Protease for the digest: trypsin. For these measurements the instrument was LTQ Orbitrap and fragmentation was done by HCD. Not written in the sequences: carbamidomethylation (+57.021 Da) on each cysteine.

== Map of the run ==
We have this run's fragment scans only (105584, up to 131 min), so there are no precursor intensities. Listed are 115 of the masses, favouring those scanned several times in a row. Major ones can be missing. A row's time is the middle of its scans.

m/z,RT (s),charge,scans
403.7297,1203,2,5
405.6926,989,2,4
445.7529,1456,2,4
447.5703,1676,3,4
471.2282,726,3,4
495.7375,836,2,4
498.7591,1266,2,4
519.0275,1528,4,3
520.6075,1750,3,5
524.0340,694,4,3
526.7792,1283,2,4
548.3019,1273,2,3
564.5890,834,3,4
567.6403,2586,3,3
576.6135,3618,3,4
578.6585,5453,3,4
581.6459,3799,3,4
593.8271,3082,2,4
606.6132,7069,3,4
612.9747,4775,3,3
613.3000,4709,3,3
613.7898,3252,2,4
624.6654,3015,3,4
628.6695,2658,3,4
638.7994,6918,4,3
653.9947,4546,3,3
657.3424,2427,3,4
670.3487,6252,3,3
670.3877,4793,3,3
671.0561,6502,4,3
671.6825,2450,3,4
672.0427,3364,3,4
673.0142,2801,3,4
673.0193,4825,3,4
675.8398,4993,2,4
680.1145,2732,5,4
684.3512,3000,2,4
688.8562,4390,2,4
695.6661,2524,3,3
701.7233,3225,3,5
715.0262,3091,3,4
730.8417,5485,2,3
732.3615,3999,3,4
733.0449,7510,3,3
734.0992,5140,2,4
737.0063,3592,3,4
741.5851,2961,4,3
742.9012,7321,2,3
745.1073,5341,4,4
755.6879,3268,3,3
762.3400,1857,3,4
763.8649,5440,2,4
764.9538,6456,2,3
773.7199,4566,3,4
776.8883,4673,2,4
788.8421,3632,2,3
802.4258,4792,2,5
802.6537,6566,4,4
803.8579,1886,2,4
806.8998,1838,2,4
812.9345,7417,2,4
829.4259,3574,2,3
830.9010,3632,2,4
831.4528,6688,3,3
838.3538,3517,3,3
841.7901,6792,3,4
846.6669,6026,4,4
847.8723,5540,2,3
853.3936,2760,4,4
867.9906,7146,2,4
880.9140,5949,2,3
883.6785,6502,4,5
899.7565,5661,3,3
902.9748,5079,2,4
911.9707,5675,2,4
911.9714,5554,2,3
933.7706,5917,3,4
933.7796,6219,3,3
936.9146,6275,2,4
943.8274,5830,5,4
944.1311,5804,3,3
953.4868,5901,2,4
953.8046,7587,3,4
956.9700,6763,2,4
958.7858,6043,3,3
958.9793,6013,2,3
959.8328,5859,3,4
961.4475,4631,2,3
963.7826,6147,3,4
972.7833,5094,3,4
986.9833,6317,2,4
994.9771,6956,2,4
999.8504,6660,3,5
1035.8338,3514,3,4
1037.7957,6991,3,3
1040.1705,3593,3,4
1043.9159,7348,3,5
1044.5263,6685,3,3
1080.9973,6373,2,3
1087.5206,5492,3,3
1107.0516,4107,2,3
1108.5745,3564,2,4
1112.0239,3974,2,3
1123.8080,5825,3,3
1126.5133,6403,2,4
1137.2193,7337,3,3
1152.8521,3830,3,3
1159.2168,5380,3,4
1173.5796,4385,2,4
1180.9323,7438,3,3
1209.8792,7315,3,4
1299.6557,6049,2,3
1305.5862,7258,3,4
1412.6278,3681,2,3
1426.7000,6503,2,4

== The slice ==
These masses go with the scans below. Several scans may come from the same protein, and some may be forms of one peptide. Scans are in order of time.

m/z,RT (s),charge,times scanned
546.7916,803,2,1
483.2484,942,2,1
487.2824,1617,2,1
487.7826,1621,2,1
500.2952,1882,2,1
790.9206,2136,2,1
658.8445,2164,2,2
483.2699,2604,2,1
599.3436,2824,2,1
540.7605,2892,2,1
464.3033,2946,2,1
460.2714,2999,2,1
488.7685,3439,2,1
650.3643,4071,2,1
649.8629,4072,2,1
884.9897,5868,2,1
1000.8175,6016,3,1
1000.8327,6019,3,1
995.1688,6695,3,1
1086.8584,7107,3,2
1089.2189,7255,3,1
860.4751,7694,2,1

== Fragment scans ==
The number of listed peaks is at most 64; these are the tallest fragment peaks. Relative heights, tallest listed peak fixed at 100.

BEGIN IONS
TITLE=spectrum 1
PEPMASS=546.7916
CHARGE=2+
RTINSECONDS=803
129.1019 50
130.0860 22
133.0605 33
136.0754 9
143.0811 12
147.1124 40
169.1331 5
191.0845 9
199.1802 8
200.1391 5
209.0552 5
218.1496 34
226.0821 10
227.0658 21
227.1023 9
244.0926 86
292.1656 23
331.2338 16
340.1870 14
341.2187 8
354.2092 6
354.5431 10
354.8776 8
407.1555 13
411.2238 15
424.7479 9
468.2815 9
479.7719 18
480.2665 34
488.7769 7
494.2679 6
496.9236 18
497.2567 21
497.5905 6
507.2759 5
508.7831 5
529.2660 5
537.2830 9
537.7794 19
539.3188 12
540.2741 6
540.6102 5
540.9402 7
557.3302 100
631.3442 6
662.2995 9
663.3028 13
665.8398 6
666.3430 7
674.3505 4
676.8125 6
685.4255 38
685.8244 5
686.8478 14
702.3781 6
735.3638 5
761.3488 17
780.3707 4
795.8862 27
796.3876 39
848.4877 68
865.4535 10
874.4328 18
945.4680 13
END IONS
Marked peaks: 147.1124 (y1+ +K), 218.1496 (y2+ +A), 331.2338 (y3+ +I), 557.3302 (y5+ +PE), 685.4255 (y6+ +K), 848.4877 (y7+ +Y), 424.7479 (y7++), 488.7769 (y8++ +Q), 244.0926 (b2+ +DQ), 407.1555 (b3+ +Y), 761.3488 (b6+ +KPE), 874.4328 (b7+ +I), 945.4680 (b8+ +A), 129.1019 (y1-H2O+), 130.0860 (y1-NH3+), 200.1391 (y2-H2O+), 539.3188 (y5-H2O+), 479.7719 (y8-H2O++), 480.2665 (y8-NH3++), 226.0821 (b2-H2O+), 227.0658 (b2-NH3+), 537.2830 (precursor-H2O++), 537.7794 (precursor-NH3++), 227.1023 (internal-PE), 292.1656 (internal-YK), 340.1870 (internal-PEI), 411.2238 (internal-PEIA), 468.2815 (internal-KPEI), 136.0754 (Imm-Y)
Assignment: DQYKPEIAK via the M+1 peak
Chance of being right: 0.99
Not ruled out: none in contention

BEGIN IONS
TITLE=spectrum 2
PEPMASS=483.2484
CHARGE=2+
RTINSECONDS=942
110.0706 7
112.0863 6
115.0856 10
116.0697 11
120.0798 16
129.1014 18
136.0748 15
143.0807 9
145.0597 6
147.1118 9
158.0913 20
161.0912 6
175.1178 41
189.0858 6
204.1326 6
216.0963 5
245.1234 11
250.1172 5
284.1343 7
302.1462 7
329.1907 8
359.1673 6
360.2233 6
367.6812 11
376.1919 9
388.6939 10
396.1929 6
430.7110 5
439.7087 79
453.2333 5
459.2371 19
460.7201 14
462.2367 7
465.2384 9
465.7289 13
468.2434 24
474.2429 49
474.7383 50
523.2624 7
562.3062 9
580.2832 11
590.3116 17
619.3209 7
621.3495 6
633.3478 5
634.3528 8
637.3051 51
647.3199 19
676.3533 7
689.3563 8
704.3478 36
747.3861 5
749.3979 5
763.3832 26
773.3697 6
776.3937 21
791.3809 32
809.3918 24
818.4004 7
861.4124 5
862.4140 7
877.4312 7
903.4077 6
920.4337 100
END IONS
Marked peaks: 147.1118 (y1+ +K), 204.1326 (y2+ +G), 360.2233 (y4+ +GV), 776.3937 (y8+), 388.6939 (y8++), 877.4312 (y9+ +T), 189.0858 (b2+ +ST), 129.1014 (y1-H2O+), 430.7110 (y9-NH3++), 161.0912 (a2+)
Assignment: STGEVMGVGK via the M+1 peak
Chance of being right: 0.50
Not ruled out: another sequence or form, probability 0.50

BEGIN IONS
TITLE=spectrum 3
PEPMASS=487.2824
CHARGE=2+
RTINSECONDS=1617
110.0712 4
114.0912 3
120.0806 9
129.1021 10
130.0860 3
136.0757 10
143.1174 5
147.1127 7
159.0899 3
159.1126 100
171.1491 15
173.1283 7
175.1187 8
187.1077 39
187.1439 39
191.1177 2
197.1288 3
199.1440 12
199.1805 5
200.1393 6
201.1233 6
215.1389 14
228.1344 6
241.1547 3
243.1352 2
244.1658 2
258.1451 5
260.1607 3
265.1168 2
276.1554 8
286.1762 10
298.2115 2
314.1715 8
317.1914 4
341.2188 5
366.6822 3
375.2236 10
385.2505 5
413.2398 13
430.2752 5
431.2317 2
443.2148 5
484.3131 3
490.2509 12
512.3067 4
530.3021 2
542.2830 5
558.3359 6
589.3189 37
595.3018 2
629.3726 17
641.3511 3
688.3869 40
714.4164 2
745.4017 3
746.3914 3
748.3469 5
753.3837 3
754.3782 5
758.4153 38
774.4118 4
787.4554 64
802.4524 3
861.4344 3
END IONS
Marked peaks: 147.1127 (y1+ +K), 276.1554 (y2+ +E), 375.2236 (y3+ +V), 490.2509 (y4+ +D), 589.3189 (y5+ +V), 688.3869 (y6+ +V), 787.4554 (y7+ +V), 187.1077 (b2+ +SV), 286.1762 (b3+ +V), 484.3131 (b5+ +VV), 129.1021 (y1-H2O+), 130.0860 (y1-NH3+), 258.1451 (y2-H2O+), 159.1126 (a2+), 171.1491 (internal-VV-CO), 199.1440 (internal-VV), 298.2115 (internal-VVV), 314.1715 (internal-VVD), 413.2398 (internal-VVVD), 443.2148 (internal-VDVE)
Assignment: SVVVVDVEK
Chance of being right: 0.99
Not ruled out: none in contention

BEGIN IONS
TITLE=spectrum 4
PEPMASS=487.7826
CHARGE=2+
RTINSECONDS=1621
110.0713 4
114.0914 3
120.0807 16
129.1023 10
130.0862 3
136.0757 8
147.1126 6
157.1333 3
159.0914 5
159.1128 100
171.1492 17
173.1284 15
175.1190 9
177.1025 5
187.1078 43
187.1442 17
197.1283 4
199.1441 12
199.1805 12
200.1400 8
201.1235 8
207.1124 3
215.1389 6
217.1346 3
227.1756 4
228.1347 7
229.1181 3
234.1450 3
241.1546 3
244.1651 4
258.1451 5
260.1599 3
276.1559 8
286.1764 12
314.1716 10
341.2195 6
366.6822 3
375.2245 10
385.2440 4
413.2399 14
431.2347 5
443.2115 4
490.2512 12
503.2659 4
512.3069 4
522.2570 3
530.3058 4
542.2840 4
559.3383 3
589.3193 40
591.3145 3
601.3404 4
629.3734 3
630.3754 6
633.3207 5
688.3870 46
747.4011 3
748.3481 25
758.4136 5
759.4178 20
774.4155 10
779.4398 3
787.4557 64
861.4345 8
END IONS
Marked peaks: 147.1126 (y1+ +K), 276.1559 (y2+ +E), 375.2245 (y3+ +V), 490.2512 (y4+ +D), 589.3193 (y5+ +V), 688.3870 (y6+ +V), 787.4557 (y7+ +V), 187.1078 (b2+ +SV), 286.1764 (b3+ +V), 385.2440 (b4+ +V), 129.1023 (y1-H2O+), 130.0862 (y1-NH3+), 258.1451 (y2-H2O+), 159.1128 (a2+), 171.1492 (internal-VV-CO), 199.1441 (internal-VV), 201.1235 (internal-VE-CO), 229.1181 (internal-VE), 314.1716 (internal-VVD), 413.2399 (internal-VVVD), 443.2115 (internal-VDVE)
Assignment: SVVVVDVEK via the M+1 peak
Chance of being right: 0.99
Not ruled out: none in contention

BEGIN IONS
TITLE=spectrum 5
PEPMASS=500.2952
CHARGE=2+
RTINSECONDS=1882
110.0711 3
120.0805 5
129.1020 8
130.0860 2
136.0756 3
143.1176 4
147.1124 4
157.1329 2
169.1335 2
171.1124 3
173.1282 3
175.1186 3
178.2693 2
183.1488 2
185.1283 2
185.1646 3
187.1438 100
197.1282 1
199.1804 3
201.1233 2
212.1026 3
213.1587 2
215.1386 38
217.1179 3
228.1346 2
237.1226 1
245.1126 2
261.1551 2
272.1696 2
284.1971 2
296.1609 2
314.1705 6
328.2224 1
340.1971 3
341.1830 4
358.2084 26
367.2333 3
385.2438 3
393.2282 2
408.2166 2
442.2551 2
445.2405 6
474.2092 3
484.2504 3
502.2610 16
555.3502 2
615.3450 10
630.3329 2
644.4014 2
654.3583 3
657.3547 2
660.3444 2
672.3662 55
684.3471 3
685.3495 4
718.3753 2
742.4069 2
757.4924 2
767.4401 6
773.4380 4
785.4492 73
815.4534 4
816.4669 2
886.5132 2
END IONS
Marked peaks: 147.1124 (y1+ +K), 261.1551 (y2+ +N), 358.2084 (y3+ +P), 445.2405 (y4+ +S), 502.2610 (y5+ +G), 615.3450 (y6+ +L), 672.3662 (y7+ +G), 785.4492 (y8+ +I), 393.2282 (y8++), 215.1386 (b2+ +TI), 328.2224 (b3+ +I), 385.2438 (b4+ +G), 555.3502 (b6+ +LG), 129.1020 (y1-H2O+), 130.0860 (y1-NH3+), 340.1971 (y3-H2O+), 341.1830 (y3-NH3+), 484.2504 (y5-H2O+), 654.3583 (y7-H2O+), 767.4401 (y8-H2O+), 197.1282 (b2-H2O+), 367.2333 (b4-H2O+), 187.1438 (a2+), 143.1176 (internal-IG-CO), 171.1124 (internal-IG), 212.1026 (internal-PN), 228.1346 (internal-GLG), 284.1971 (internal-IIG)
Assignment: TIIGLGSPNK
Chance of being right: 0.99
Not ruled out: none in contention

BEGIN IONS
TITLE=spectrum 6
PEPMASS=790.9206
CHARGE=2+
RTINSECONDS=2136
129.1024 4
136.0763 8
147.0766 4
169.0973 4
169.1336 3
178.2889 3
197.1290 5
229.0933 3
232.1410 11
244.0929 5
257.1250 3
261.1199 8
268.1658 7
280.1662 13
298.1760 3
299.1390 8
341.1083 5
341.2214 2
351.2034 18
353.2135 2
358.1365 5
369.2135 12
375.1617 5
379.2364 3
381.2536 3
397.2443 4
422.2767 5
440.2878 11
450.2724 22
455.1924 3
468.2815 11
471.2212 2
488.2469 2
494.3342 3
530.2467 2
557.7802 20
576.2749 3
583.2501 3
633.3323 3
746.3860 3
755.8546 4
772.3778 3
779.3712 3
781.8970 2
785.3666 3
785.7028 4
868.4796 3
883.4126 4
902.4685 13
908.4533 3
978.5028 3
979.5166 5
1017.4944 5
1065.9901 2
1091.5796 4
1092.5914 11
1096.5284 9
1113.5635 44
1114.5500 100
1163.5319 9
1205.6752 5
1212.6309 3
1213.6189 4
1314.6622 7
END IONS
Marked peaks: 232.1410 (y2+ +GR), 576.2749 (y5+ +TQN(deam)), 746.3860 (y7+ +AV), 902.4685 (y9+ +GV), 1113.5635 (y11+ +PN), 1212.6309 (y12+ +V), 169.0973 (b2+ +AP), 268.1658 (b3+ +V), 369.2135 (b4+ +T), 468.2815 (b5+ +V), 1096.5284 (y11-NH3+), 351.2034 (b4-H2O+), 450.2724 (b5-H2O+), 341.2214 (a4+), 440.2878 (a5+), 280.1662 (internal-PVT-H2O), 298.1760 (internal-PVT), 397.2443 (internal-PVTV)
Assignment: APVTVPNGVAVTQN(deam)GR
Chance of being right: 0.95
Not ruled out: APVTVPNGVAVTQ(deam)NGR, probability 0.05
These differ only in where the modification sits.

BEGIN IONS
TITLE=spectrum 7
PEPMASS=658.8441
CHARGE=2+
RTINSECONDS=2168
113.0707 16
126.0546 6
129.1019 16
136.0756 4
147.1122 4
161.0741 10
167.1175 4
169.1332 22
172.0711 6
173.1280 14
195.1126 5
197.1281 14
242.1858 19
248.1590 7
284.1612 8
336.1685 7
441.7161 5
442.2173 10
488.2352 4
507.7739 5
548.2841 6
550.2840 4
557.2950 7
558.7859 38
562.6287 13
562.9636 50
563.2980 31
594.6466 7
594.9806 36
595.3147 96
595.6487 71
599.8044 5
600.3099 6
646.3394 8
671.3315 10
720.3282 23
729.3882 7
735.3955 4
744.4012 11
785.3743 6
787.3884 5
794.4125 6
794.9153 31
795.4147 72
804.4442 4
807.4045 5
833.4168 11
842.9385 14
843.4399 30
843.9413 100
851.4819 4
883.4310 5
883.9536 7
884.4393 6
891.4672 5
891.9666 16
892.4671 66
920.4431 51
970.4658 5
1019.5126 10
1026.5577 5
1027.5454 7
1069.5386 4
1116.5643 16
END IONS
Marked peaks: 147.1122 (y1+ +K), 248.1590 (y2+ +T), 851.4819 (y7+), 807.4045 (b8+), 970.4658 (b9+ +Y), 1069.5386 (b10+ +V), 129.1019 (y1-H2O+), 550.2840 (y9-H2O++), 136.0756 (Imm-Y)
Assignment: AAGEHIIDYVTK
Chance of being right: 0.90
Not ruled out: none in contention

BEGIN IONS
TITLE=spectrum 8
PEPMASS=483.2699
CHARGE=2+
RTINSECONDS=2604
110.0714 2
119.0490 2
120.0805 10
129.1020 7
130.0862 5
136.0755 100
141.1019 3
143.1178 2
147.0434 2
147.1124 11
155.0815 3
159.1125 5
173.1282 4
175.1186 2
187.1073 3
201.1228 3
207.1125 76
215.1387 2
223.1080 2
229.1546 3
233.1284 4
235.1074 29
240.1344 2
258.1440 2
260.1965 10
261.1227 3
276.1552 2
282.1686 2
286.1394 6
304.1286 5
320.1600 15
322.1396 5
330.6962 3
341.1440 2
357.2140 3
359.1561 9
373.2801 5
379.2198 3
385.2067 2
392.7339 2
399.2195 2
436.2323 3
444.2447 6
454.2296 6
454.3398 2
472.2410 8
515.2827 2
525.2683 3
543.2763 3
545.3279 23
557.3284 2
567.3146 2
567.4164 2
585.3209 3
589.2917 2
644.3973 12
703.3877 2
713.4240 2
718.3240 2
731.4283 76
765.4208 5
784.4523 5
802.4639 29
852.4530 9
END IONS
Marked peaks: 147.1124 (y1+ +K), 260.1965 (y2+ +I), 373.2801 (y3+ +I), 545.3279 (y5+ +GD), 644.3973 (y6+ +V), 731.4283 (y7+ +S), 802.4639 (y8+ +A), 235.1074 (b2+ +YA), 322.1396 (b3+ +S), 129.1020 (y1-H2O+), 130.0862 (y1-NH3+), 713.4240 (y7-H2O+), 357.2140 (y7-H2O++), 784.4523 (y8-H2O+), 392.7339 (y8-H2O++), 304.1286 (b3-H2O+), 207.1125 (a2+), 159.1125 (internal-SV-CO), 187.1073 (internal-SV), 240.1344 (internal-ASV-H2O), 258.1440 (internal-ASV), 286.1394 (internal-GDI), 359.1561 (internal-SVGD), 385.2067 (internal-VGDI), 136.0755 (Imm-Y)
Assignment: YASVGDIIK
Chance of being right: 0.99
Not ruled out: none in contention

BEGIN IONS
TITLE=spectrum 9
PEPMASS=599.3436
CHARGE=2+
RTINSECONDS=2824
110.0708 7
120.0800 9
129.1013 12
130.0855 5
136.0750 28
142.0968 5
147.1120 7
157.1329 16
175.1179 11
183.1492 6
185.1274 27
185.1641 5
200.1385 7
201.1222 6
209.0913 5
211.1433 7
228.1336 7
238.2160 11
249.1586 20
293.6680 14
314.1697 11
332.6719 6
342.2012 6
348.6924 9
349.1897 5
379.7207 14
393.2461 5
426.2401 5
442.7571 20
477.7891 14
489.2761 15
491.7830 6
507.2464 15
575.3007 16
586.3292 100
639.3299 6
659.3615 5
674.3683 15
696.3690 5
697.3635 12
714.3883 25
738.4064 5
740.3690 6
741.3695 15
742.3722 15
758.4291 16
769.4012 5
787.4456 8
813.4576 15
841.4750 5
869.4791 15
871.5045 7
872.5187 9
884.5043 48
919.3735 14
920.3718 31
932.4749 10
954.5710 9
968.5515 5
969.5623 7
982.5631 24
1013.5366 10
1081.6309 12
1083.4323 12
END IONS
Marked peaks: 147.1120 (y1+ +K), 575.3007 (y5+), 674.3683 (y6+ +V), 787.4456 (y7+ +L), 884.5043 (y8+ +P), 442.7571 (y8++), 1013.5366 (y9+ +E), 185.1274 (b2+ +LA), 314.1697 (b3+ +E), 129.1013 (y1-H2O+), 130.0855 (y1-NH3+), 157.1329 (a2+), 342.2012 (internal-LVE), 639.3299 (internal-PLVEEA)
Assignment: LAEPLVEEAVK
Chance of being right: 0.90
Not ruled out: none in contention

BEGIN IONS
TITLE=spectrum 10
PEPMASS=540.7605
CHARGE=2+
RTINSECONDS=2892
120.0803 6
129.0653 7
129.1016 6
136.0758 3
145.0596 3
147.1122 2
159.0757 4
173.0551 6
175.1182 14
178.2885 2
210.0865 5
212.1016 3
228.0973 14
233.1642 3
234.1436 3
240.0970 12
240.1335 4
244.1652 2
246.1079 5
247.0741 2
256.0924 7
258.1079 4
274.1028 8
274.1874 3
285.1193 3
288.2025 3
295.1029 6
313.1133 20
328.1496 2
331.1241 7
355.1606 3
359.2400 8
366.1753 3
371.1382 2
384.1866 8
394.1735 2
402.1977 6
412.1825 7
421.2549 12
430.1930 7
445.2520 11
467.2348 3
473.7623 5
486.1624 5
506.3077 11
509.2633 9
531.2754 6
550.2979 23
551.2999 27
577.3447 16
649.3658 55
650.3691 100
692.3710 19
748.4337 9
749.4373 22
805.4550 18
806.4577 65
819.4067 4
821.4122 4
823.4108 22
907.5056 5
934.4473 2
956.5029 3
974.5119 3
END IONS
Marked peaks: 175.1182 (y1+ +R), 288.2025 (y2+ +I), 359.2400 (y3+ +A), 506.3077 (y4+ +F), 577.3447 (y5+ +A), 692.3710 (y6+ +D), 823.4108 (y7+ +M), 258.1079 (b2+ +EQ), 934.4473 (y8-NH3+), 467.2348 (y8-H2O++), 240.0970 (b2-H2O+), 371.1382 (b3-H2O+), 486.1624 (b4-H2O+), 120.0803 (Imm-F)
Assignment: EQMDAFAIR
Chance of being right: 0.99
Not ruled out: none in contention
Probably co-isolated: DGTGVVEFVR (2+, m/z 539.78): 173.0551 (b2+), 274.1028 (b3+), 274.1874 (y2+), 331.1241 (b4+), 421.2549 (y3+), 430.1930 (b5+), 550.2979 (y4+), 649.3658 (y5+), 748.4337 (y6+), 805.4550 (y7+)

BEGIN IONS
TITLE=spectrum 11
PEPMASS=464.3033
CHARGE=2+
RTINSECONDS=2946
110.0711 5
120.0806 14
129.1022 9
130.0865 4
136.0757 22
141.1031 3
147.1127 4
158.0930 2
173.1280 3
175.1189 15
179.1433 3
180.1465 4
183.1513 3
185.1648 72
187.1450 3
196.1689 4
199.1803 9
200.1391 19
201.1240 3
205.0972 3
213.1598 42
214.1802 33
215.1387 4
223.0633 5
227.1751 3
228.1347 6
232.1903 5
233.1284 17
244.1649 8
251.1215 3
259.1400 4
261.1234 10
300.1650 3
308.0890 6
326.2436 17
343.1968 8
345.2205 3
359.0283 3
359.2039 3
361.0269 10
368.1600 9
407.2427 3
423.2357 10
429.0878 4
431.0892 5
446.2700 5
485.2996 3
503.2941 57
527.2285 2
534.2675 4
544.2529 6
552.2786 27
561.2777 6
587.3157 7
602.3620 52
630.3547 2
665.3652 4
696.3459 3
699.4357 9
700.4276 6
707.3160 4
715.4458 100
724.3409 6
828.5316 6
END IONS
Marked peaks: 175.1189 (y1+ +R), 345.2205 (y3+ +LG), 446.2700 (y4+ +T), 503.2941 (y5+ +G), 602.3620 (y6+ +V), 715.4458 (y7+ +L), 828.5316 (y8+ +I), 213.1598 (b2+ +VI), 326.2436 (b3+ +L), 158.0930 (y1-NH3+), 185.1648 (a2+), 187.1450 (internal-TL-CO), 199.1803 (internal-IL-CO), 215.1387 (internal-TL), 227.1751 (internal-IL)
Assignment: VILVGTLGR
Chance of being right: 0.99
Not ruled out: none in contention
Probably co-isolated: KGNFNYIEFTR (3+, m/z 463.57): 300.1650 (b3+), 423.2357 (y3+), 552.2786 (y4+), 561.2777 (b5+), 665.3652 (y5+), 724.3409 (b6+)

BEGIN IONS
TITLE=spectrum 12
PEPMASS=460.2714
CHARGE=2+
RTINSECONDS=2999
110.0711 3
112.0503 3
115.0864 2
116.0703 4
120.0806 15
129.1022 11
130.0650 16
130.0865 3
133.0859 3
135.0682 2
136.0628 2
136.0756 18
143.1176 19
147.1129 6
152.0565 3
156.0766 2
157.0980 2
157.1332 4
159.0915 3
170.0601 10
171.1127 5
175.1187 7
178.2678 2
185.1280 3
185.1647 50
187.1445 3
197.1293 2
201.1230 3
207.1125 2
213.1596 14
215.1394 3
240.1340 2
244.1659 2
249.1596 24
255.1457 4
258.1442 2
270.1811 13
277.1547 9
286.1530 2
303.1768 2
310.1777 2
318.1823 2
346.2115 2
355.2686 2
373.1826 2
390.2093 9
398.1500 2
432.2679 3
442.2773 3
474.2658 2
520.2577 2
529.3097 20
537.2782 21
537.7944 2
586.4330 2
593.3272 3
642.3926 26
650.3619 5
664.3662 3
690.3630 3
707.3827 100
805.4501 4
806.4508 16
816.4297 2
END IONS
Marked peaks: 175.1187 (y1+ +R), 303.1768 (y2+ +Q), 390.2093 (y3+ +S), 537.2782 (y4+ +F), 650.3619 (y5+ +L), 707.3827 (y6+ +G), 806.4508 (y7+ +V), 213.1596 (b2+ +LV), 270.1811 (b3+ +G), 286.1530 (y2-NH3+), 373.1826 (y3-NH3+), 690.3630 (y6-NH3+), 185.1647 (a2+), 129.1022 (internal-VG-CO), 143.1176 (internal-GL-CO), 157.0980 (internal-VG), 171.1127 (internal-GL), 318.1823 (internal-GLF), 120.0806 (Imm-F)
Assignment: LVGLFSQR
Chance of being right: 0.99
Not ruled out: none in contention

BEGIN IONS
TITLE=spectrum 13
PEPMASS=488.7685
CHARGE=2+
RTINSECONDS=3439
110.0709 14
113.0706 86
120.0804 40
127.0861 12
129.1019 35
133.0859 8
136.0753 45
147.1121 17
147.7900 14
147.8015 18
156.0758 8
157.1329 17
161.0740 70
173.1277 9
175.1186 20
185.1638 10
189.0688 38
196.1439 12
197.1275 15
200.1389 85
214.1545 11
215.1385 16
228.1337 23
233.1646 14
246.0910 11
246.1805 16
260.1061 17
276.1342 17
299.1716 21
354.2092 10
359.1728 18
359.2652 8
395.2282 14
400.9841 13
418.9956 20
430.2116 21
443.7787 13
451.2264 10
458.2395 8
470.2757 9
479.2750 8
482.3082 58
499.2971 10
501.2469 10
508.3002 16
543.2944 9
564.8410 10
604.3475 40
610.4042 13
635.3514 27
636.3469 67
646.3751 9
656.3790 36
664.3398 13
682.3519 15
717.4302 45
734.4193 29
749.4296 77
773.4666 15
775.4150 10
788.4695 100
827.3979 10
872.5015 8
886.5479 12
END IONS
Marked peaks: 147.1121 (y1+ +K), 246.1805 (y2+ +V), 359.2652 (y3+ +I), 604.3475 (y5+ +NM), 717.4302 (y6+ +L), 788.4695 (y7+ +A), 189.0688 (b2+ +GM), 260.1061 (b3+ +A), 129.1019 (y1-H2O+), 161.0740 (a2+), 299.1716 (internal-ALN), 359.1728 (internal-LNM), 430.2116 (internal-MALN), 458.2395 (internal-NMIV)
Assignment: GMALNMIVK
Chance of being right: 0.99
Not ruled out: none in contention

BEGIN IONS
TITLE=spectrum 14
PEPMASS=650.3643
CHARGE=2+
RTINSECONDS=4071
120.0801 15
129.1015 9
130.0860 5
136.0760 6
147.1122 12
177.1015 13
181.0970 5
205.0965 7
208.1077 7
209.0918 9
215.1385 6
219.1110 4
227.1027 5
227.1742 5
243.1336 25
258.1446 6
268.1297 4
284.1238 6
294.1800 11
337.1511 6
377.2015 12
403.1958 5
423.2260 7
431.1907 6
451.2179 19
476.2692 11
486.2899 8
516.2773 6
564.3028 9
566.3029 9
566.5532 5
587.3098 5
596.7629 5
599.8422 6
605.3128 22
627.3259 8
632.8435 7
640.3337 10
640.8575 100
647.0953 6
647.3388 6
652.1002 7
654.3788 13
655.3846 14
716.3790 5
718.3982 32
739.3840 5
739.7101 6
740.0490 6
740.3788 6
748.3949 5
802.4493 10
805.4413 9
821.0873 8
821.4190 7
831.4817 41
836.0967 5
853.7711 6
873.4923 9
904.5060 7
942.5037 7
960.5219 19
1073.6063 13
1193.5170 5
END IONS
Marked peaks: 147.1122 (y1+ +K), 377.2015 (y3+ +TE), 476.2692 (y4+ +V), 605.3128 (y5+ +E), 718.3982 (y6+ +L), 831.4817 (y7+ +L), 960.5219 (y8+ +E), 1073.6063 (y9+ +L), 129.1015 (y1-H2O+), 130.0860 (y1-NH3+), 258.1446 (y2-H2O+), 942.5037 (y8-H2O+), 208.1077 (b2-H2O+), 209.0918 (b2-NH3+), 451.2179 (b4-NH3+), 564.3028 (b5-NH3+), 805.4413 (b7-H2O+), 904.5060 (b8-H2O+), 640.8575 (precursor-H2O++), 215.1385 (internal-LE-CO), 227.1742 (internal-LL), 243.1336 (internal-LE)
Assignment: QPLELLEVTEK via the M+1 peak
Chance of being right: 0.99
Not ruled out: none in contention

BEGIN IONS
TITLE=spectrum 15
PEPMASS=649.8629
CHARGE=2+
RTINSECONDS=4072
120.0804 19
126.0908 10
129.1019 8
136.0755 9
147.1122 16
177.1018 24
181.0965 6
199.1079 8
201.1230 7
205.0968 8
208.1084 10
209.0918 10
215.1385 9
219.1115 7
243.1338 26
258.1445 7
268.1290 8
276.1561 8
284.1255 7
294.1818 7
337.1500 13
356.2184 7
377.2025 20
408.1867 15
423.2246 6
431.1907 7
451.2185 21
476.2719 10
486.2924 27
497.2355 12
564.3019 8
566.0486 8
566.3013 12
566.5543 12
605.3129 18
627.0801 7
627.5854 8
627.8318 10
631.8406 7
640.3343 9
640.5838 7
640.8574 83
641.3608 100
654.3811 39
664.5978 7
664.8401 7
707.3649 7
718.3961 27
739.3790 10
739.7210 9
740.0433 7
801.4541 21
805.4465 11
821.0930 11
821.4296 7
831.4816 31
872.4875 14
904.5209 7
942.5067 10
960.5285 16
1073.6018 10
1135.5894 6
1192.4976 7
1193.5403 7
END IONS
Marked peaks: 147.1122 (y1+ +K), 276.1561 (y2+ +E), 377.2025 (y3+ +T), 476.2719 (y4+ +V), 605.3129 (y5+ +E), 718.3961 (y6+ +L), 831.4816 (y7+ +L), 960.5285 (y8+ +E), 1073.6018 (y9+ +L), 129.1019 (y1-H2O+), 258.1445 (y2-H2O+), 942.5067 (y8-H2O+), 208.1084 (b2-H2O+), 209.0918 (b2-NH3+), 451.2185 (b4-NH3+), 564.3019 (b5-NH3+), 805.4465 (b7-H2O+), 904.5209 (b8-H2O+), 1135.5894 (b10-NH3+), 640.8574 (precursor-H2O++), 201.1230 (internal-VT), 215.1385 (internal-LE-CO), 243.1338 (internal-LE), 356.2184 (internal-LEL), 641.3608 (precursor-H2O++ isotope)
Assignment: QPLELLEVTEK
Chance of being right: 0.99
Not ruled out: none in contention

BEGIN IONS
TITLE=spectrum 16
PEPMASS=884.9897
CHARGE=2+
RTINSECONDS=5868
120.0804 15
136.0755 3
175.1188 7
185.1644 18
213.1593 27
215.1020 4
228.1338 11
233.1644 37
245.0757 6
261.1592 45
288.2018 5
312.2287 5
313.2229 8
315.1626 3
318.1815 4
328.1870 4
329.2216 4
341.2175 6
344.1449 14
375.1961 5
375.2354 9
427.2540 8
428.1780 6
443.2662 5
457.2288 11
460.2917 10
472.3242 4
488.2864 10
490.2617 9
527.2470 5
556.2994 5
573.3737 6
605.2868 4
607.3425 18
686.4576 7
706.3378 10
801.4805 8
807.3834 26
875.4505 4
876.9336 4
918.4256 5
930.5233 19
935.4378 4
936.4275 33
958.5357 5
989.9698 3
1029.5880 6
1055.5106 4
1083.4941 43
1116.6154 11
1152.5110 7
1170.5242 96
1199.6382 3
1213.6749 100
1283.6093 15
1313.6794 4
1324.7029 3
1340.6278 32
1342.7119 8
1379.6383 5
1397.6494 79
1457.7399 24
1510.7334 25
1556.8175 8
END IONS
Marked peaks: 175.1188 (y1+ +R), 288.2018 (y2+ +L), 472.3242 (y4+ +AI), 686.4576 (y6+ +TI), 801.4805 (y7+ +D), 930.5233 (y8+ +E), 1029.5880 (y9+ +V), 1116.6154 (y10+ +S), 1213.6749 (y11+ +P), 607.3425 (y11++), 1342.7119 (y12+ +E), 1457.7399 (y13+ +D), 1556.8175 (y14+ +V), 213.1593 (b2+ +VL), 312.2287 (b3+ +V), 427.2540 (b4+ +D), 556.2994 (b5+ +E), 1324.7029 (y12-H2O+), 185.1644 (a2+), 328.1870 (internal-LVD), 344.1449 (internal-VDE), 457.2288 (internal-LVDE)
Assignment: VLVDEPSVEDTIAILR
Chance of being right: 0.98
Not ruled out: none in contention
Probably co-isolated: LFIGGLSFETTDDSLR (2+, m/z 885.95): 261.1592 (b2+), 375.2354 (y3+), 488.2864 (b5+), 490.2617 (y4+), 605.2868 (y5+), 706.3378 (y6+), 807.3834 (y7+), 936.4275 (y8+), 1083.4941 (y9+), 1170.5242 (y10+), 1283.6093 (y11+), 1340.6278 (y12+), 1397.6494 (y13+), 1510.7334 (y14+)

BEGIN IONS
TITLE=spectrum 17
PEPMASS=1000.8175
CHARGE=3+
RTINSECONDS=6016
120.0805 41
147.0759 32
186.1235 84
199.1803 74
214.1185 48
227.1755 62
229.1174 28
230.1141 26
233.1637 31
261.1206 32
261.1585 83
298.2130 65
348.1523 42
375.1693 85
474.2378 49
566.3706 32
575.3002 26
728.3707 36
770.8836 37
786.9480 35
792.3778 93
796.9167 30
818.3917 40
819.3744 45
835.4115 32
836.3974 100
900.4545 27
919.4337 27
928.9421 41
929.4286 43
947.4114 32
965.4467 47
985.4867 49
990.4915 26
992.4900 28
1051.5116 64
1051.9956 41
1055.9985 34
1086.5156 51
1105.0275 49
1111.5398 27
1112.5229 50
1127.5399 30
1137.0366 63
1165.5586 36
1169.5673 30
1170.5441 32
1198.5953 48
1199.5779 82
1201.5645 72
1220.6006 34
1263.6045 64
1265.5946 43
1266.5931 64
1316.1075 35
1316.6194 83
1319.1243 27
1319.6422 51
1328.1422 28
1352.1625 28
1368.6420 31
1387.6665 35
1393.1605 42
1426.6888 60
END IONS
Marked peaks: 792.3778 (y6+), 1051.5116 (y8+ +MK), 1165.5586 (y9+ +N), 928.9421 (y15++), 985.4867 (y16++ +L), 1086.5156 (y18++ +AM), 1137.0366 (y19++ +T), 1201.5645 (y20++ +E), 1316.6194 (y22++ +TQ(deam)), 1387.6665 (y24++ +AA), 227.1755 (b2+ +LL), 298.2130 (b3+ +A), 728.3707 (b7+), 900.4545 (b9+ +TA), 1105.0275 (b20++), 819.3744 (y13-NH3++), 1169.5673 (y20-CH4SO++), 199.1803 (a2+), 120.0805 (Imm-F)
Assignment: LLAATQ(deam)ETAMLTTFNEVNMKPIM(ox)EMR
Chance of being right: 0.25
Not ruled out: LLAATQETAMLTTFNEVNMKPIM(ox)EMR via the M+1 peak, probability 0.25; LLAATQ(deam)ETAMLTTFNEVNMKPIMEM(ox)R, probability 0.25; another sequence or form, probability 0.25

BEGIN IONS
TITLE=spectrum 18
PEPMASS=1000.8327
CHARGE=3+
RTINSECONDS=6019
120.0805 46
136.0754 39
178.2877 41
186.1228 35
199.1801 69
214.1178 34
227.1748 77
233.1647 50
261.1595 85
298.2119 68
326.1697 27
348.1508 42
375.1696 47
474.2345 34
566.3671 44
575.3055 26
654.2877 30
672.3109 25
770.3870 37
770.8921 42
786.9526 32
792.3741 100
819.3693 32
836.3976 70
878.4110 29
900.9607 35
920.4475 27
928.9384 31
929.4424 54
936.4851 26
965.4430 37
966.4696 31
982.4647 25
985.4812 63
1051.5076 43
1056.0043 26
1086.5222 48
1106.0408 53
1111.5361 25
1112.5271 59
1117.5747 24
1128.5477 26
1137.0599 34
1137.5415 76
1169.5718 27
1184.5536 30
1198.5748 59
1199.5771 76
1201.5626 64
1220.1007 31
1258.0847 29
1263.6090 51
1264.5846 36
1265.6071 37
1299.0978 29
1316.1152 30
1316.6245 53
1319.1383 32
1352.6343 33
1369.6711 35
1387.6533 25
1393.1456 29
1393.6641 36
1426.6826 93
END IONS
Marked peaks: 792.3741 (y6+), 1051.5076 (y8+ +MK), 1393.6641 (y11+ +EVN), 878.4110 (y14++ +TFN), 928.9384 (y15++ +T), 985.4812 (y16++ +L), 1086.5222 (y18++ +AM), 1201.5626 (y20++ +ET), 1316.1152 (y22++ +TQ), 227.1748 (b2+ +LL), 298.2119 (b3+ +A), 819.3693 (y13-NH3++), 1169.5718 (y20-CH4SO++), 199.1801 (a2+), 120.0805 (Imm-F), 929.4424 (y15++ isotope), 1316.6245 (y22++ isotope)
Assignment: LLAATQETAMLTTFNEVNMKPIM(ox)EMR via the M+1 peak
Chance of being right: 0.50
Not ruled out: LLAATQETAMLTTFNEVNMKPIMEM(ox)R via the M+1 peak, probability 0.45
These differ only in where the modification sits.

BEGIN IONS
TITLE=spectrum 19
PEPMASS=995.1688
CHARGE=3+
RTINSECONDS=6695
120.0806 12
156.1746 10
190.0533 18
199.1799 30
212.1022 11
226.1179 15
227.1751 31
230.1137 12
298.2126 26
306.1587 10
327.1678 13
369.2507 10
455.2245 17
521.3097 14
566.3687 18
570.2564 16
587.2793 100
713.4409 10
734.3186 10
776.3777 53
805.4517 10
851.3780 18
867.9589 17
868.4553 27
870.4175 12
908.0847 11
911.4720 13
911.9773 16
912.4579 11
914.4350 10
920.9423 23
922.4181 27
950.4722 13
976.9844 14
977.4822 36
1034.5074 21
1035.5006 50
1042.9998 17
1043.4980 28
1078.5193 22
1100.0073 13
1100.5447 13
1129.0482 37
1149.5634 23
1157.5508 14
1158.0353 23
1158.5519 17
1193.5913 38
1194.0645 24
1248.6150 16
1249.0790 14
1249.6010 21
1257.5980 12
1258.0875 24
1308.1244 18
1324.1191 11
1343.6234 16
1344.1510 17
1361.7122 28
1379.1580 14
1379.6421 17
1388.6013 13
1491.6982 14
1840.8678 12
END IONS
Marked peaks: 306.1587 (y2+ +MR), 776.3777 (y6+), 1035.5006 (y8+ +MK), 1149.5634 (y9+ +N), 1248.6150 (y10+ +V), 1491.6982 (y12+ +NE), 870.4175 (y14++ +TF), 1840.8678 (y15+ +T), 920.9423 (y15++), 977.4822 (y16++ +L), 1042.9998 (y17++ +M), 1078.5193 (y18++ +A), 1129.0482 (y19++ +T), 1257.5980 (y21++ +QE), 1308.1244 (y22++ +T), 1343.6234 (y23++ +A), 1379.1580 (y24++ +A), 227.1751 (b2+ +LL), 298.2126 (b3+ +A), 369.2507 (b4+ +A), 1249.0790 (y21-NH3++), 199.1799 (a2+), 212.1022 (internal-TQ-H2O), 230.1137 (internal-TQ), 120.0806 (Imm-F), 1043.4980 (y17++ isotope)
Assignment: LLAATQETAMLTTFNEVNMKPIMEMR
Chance of being right: 0.90
Not ruled out: none in contention

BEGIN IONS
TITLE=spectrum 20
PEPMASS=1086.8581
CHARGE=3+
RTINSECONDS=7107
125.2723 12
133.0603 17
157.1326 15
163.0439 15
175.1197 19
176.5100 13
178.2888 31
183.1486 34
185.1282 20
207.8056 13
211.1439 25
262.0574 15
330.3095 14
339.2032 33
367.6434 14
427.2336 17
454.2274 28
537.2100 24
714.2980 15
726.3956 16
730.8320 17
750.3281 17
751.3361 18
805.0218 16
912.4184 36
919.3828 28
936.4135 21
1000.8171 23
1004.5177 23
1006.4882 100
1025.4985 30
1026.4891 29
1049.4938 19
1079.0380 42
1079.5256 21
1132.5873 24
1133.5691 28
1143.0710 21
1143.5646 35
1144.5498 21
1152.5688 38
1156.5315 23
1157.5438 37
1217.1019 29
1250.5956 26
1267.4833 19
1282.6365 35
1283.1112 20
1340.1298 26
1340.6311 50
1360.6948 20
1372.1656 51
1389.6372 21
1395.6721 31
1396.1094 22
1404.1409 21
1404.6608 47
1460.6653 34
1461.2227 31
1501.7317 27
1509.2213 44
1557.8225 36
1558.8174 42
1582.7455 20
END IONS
Marked peaks: 175.1197 (y1+ +R), 1004.5177 (y9+), 1132.5873 (y11+ +GA), 1557.8225 (y16+), 1079.0380 (y20++), 1152.5688 (y21++ +F), 1217.1019 (y22++ +E), 1340.1298 (y24++ +DM), 1404.1409 (y25++ +Q), 1460.6653 (y26++ +L), 1509.2213 (y27++ +P), 1006.4882 (y27+++), 339.2032 (b4+), 1156.5315 (b22++), 1143.5646 (y21-H2O++), 1360.6948 (b26-H2O++), 454.2274 (internal-PLQD), 1340.6311 (y24++ isotope), 1558.8174 (y16+ isotope)
Assignment: AGIPLQDMEFWQ(deam)FHPTGVAGAGVLLTEGCR
Chance of being right: 0.40
Not ruled out: another sequence or form, probability 0.60

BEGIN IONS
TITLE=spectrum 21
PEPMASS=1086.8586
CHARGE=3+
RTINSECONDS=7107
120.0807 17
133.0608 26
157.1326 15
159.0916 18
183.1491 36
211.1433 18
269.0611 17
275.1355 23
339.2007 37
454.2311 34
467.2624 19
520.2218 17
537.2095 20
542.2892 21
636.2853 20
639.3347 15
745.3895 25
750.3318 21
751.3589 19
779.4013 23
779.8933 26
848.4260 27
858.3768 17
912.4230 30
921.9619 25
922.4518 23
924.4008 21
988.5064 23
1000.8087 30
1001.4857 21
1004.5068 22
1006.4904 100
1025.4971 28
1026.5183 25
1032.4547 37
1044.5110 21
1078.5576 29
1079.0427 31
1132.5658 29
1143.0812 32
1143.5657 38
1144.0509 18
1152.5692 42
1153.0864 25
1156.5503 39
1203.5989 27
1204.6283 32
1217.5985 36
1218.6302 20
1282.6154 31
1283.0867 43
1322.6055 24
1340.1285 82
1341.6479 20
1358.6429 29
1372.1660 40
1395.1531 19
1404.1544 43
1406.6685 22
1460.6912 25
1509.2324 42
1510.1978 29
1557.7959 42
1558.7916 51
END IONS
Marked peaks: 848.4260 (y7+), 1004.5068 (y9+ +GV), 1132.5658 (y11+ +GA), 1203.5989 (y12+ +A), 1557.7959 (y16+), 779.4013 (y16++), 1079.0427 (y20++), 1152.5692 (y21++ +F), 1282.6154 (y23++ +ME), 1340.1285 (y24++ +D), 1404.1544 (y25++ +Q), 1460.6912 (y26++ +L), 1509.2324 (y27++ +P), 339.2007 (b4+), 1156.5503 (b22++), 1143.5657 (y21-H2O++), 1144.0509 (y21-NH3++), 1395.1531 (y25-H2O++), 454.2311 (internal-PLQD), 120.0807 (Imm-F), 159.0916 (Imm-W), 1558.7916 (y16+ isotope)
Assignment: AGIPLQDMEFWQ(deam)FHPTGVAGAGVLLTEGCR
Chance of being right: 0.35
Not ruled out: another sequence or form, probability 0.65

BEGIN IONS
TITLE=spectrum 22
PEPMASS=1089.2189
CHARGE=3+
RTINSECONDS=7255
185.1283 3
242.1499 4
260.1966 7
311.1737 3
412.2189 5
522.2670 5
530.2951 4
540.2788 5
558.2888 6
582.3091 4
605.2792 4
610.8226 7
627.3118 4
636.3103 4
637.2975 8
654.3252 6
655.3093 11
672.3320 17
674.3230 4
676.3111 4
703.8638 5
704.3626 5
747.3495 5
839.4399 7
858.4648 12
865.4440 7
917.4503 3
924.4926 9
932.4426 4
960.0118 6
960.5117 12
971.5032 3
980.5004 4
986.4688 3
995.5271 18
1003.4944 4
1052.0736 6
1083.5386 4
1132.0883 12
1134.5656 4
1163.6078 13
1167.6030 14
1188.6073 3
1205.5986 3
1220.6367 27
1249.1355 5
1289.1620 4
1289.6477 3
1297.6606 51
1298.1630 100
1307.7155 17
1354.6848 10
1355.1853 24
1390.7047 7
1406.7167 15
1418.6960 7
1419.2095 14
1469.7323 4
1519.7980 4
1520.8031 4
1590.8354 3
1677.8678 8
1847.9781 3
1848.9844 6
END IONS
Marked peaks: 260.1966 (y2+ +LK), 858.4648 (y9+), 995.5271 (y10+ +H), 1163.6078 (y12+ +PA), 582.3091 (y12++), 1220.6367 (y13+ +G), 610.8226 (y13++), 1406.7167 (y14+ +W), 703.8638 (y14++), 1519.7980 (y15+ +L), 1590.8354 (y16+ +A), 1677.8678 (y17+ +S), 839.4399 (y17++), 1847.9781 (y19+ +GI), 924.4926 (y19++), 960.0118 (y20++ +A), 1052.0736 (y22++ +IA), 1132.0883 (y23++ +C), 1167.6030 (y24++ +A), 1249.1355 (y25++ +Y), 1297.6606 (y26++ +P), 1354.6848 (y27++ +N), 185.1283 (b2+ +LA), 242.1499 (b3+ +G), 558.2888 (b7+), 672.3320 (b8+ +N), 932.4426 (b10+ +PY), 311.1737 (b4-H2O+), 412.2189 (b5-H2O+), 540.2788 (b7-H2O+), 654.3252 (b8-H2O+), 655.3093 (b8-NH3+), 530.2951 (a7+), 1083.5386 (precursor-NH3+++), 605.2792 (internal-PYACI), 676.3111 (internal-PYACIA), 704.3626 (y14++ isotope), 960.5117 (y20++ isotope), 1298.1630 (y26++ isotope), 1355.1853 (y27++ isotope), 1520.8031 (y15+ isotope), 1848.9844 (y19+ isotope)
Assignment: LAGSTGANPYACIAAGISALWGPAHGGANEAVLK
Chance of being right: 0.99
Not ruled out: none in contention

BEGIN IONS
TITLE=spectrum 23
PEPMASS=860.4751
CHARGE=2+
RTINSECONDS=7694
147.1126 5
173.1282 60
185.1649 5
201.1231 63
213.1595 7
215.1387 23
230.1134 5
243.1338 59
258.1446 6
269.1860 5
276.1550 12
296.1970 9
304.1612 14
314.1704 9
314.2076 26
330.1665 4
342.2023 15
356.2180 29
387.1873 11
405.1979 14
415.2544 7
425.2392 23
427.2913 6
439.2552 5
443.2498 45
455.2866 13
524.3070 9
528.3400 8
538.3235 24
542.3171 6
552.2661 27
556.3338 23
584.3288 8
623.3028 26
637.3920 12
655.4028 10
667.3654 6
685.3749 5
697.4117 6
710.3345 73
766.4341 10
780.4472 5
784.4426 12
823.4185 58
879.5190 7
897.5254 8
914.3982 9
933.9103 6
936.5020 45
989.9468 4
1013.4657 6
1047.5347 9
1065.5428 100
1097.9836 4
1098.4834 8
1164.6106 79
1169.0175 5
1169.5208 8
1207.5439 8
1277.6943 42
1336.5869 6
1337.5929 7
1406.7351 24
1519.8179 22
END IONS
Marked peaks: 147.1126 (y1+ +K), 276.1550 (y2+ +E), 405.1979 (y3+ +E), 552.2661 (y4+ +F), 623.3028 (y5+ +A), 710.3345 (y6+ +S), 823.4185 (y7+ +I), 936.5020 (y8+ +L), 1065.5428 (y9+ +E), 1164.6106 (y10+ +V), 1277.6943 (y11+ +L), 1406.7351 (y12+ +E), 1519.8179 (y13+ +L), 201.1231 (b2+ +TV), 314.2076 (b3+ +L), 443.2498 (b4+ +E), 556.3338 (b5+ +L), 655.4028 (b6+ +V), 784.4426 (b7+ +E), 897.5254 (b8+ +L), 258.1446 (y2-H2O+), 387.1873 (y3-H2O+), 1047.5347 (y9-H2O+), 296.1970 (b3-H2O+), 425.2392 (b4-H2O+), 538.3235 (b5-H2O+), 637.3920 (b6-H2O+), 766.4341 (b7-H2O+), 879.5190 (b8-H2O+), 173.1282 (a2+), 415.2544 (a4+), 528.3400 (a5+), 185.1649 (internal-VL-CO), 213.1595 (internal-VL), 215.1387 (internal-LE-CO), 243.1338 (internal-LE), 342.2023 (internal-VLE), 356.2180 (internal-LEL), 455.2866 (internal-VLEL)
Assignment: TVLELVELISAFEEK
Chance of being right: 0.99
Not ruled out: none in contention

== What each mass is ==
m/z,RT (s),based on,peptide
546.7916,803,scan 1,DQYKPEIAK via the M+1 peak
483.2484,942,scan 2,STGEVMGVGK via the M+1 peak (only a guess)
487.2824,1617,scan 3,SVVVVDVEK
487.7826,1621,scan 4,SVVVVDVEK via the M+1 peak
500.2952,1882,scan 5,TIIGLGSPNK
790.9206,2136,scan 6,APVTVPNGVAVTQN(deam)GR (site uncertain)
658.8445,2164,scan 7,AAGEHIIDYVTK
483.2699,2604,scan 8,YASVGDIIK
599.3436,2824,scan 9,LAEPLVEEAVK
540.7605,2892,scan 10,EQMDAFAIR
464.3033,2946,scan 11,VILVGTLGR
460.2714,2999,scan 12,LVGLFSQR
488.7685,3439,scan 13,GMALNMIVK
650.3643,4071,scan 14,QPLELLEVTEK via the M+1 peak
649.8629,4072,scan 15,QPLELLEVTEK
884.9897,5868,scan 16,VLVDEPSVEDTIAILR
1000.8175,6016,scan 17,LLAATQ(deam)ETAMLTTFNEVNMKPIM(ox)EMR (only a guess)
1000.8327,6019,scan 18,LLAATQETAMLTTFNEVNMKPIM(ox)EMR via the M+1 peak (site uncertain)
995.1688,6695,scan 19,LLAATQETAMLTTFNEVNMKPIMEMR
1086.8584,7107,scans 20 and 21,AGIPLQDMEFWQ(deam)FHPTGVAGAGVLLTEGCR (only a guess)
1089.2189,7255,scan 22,LAGSTGANPYACIAAGISALWGPAHGGANEAVLK
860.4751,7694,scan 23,TVLELVELISAFEEK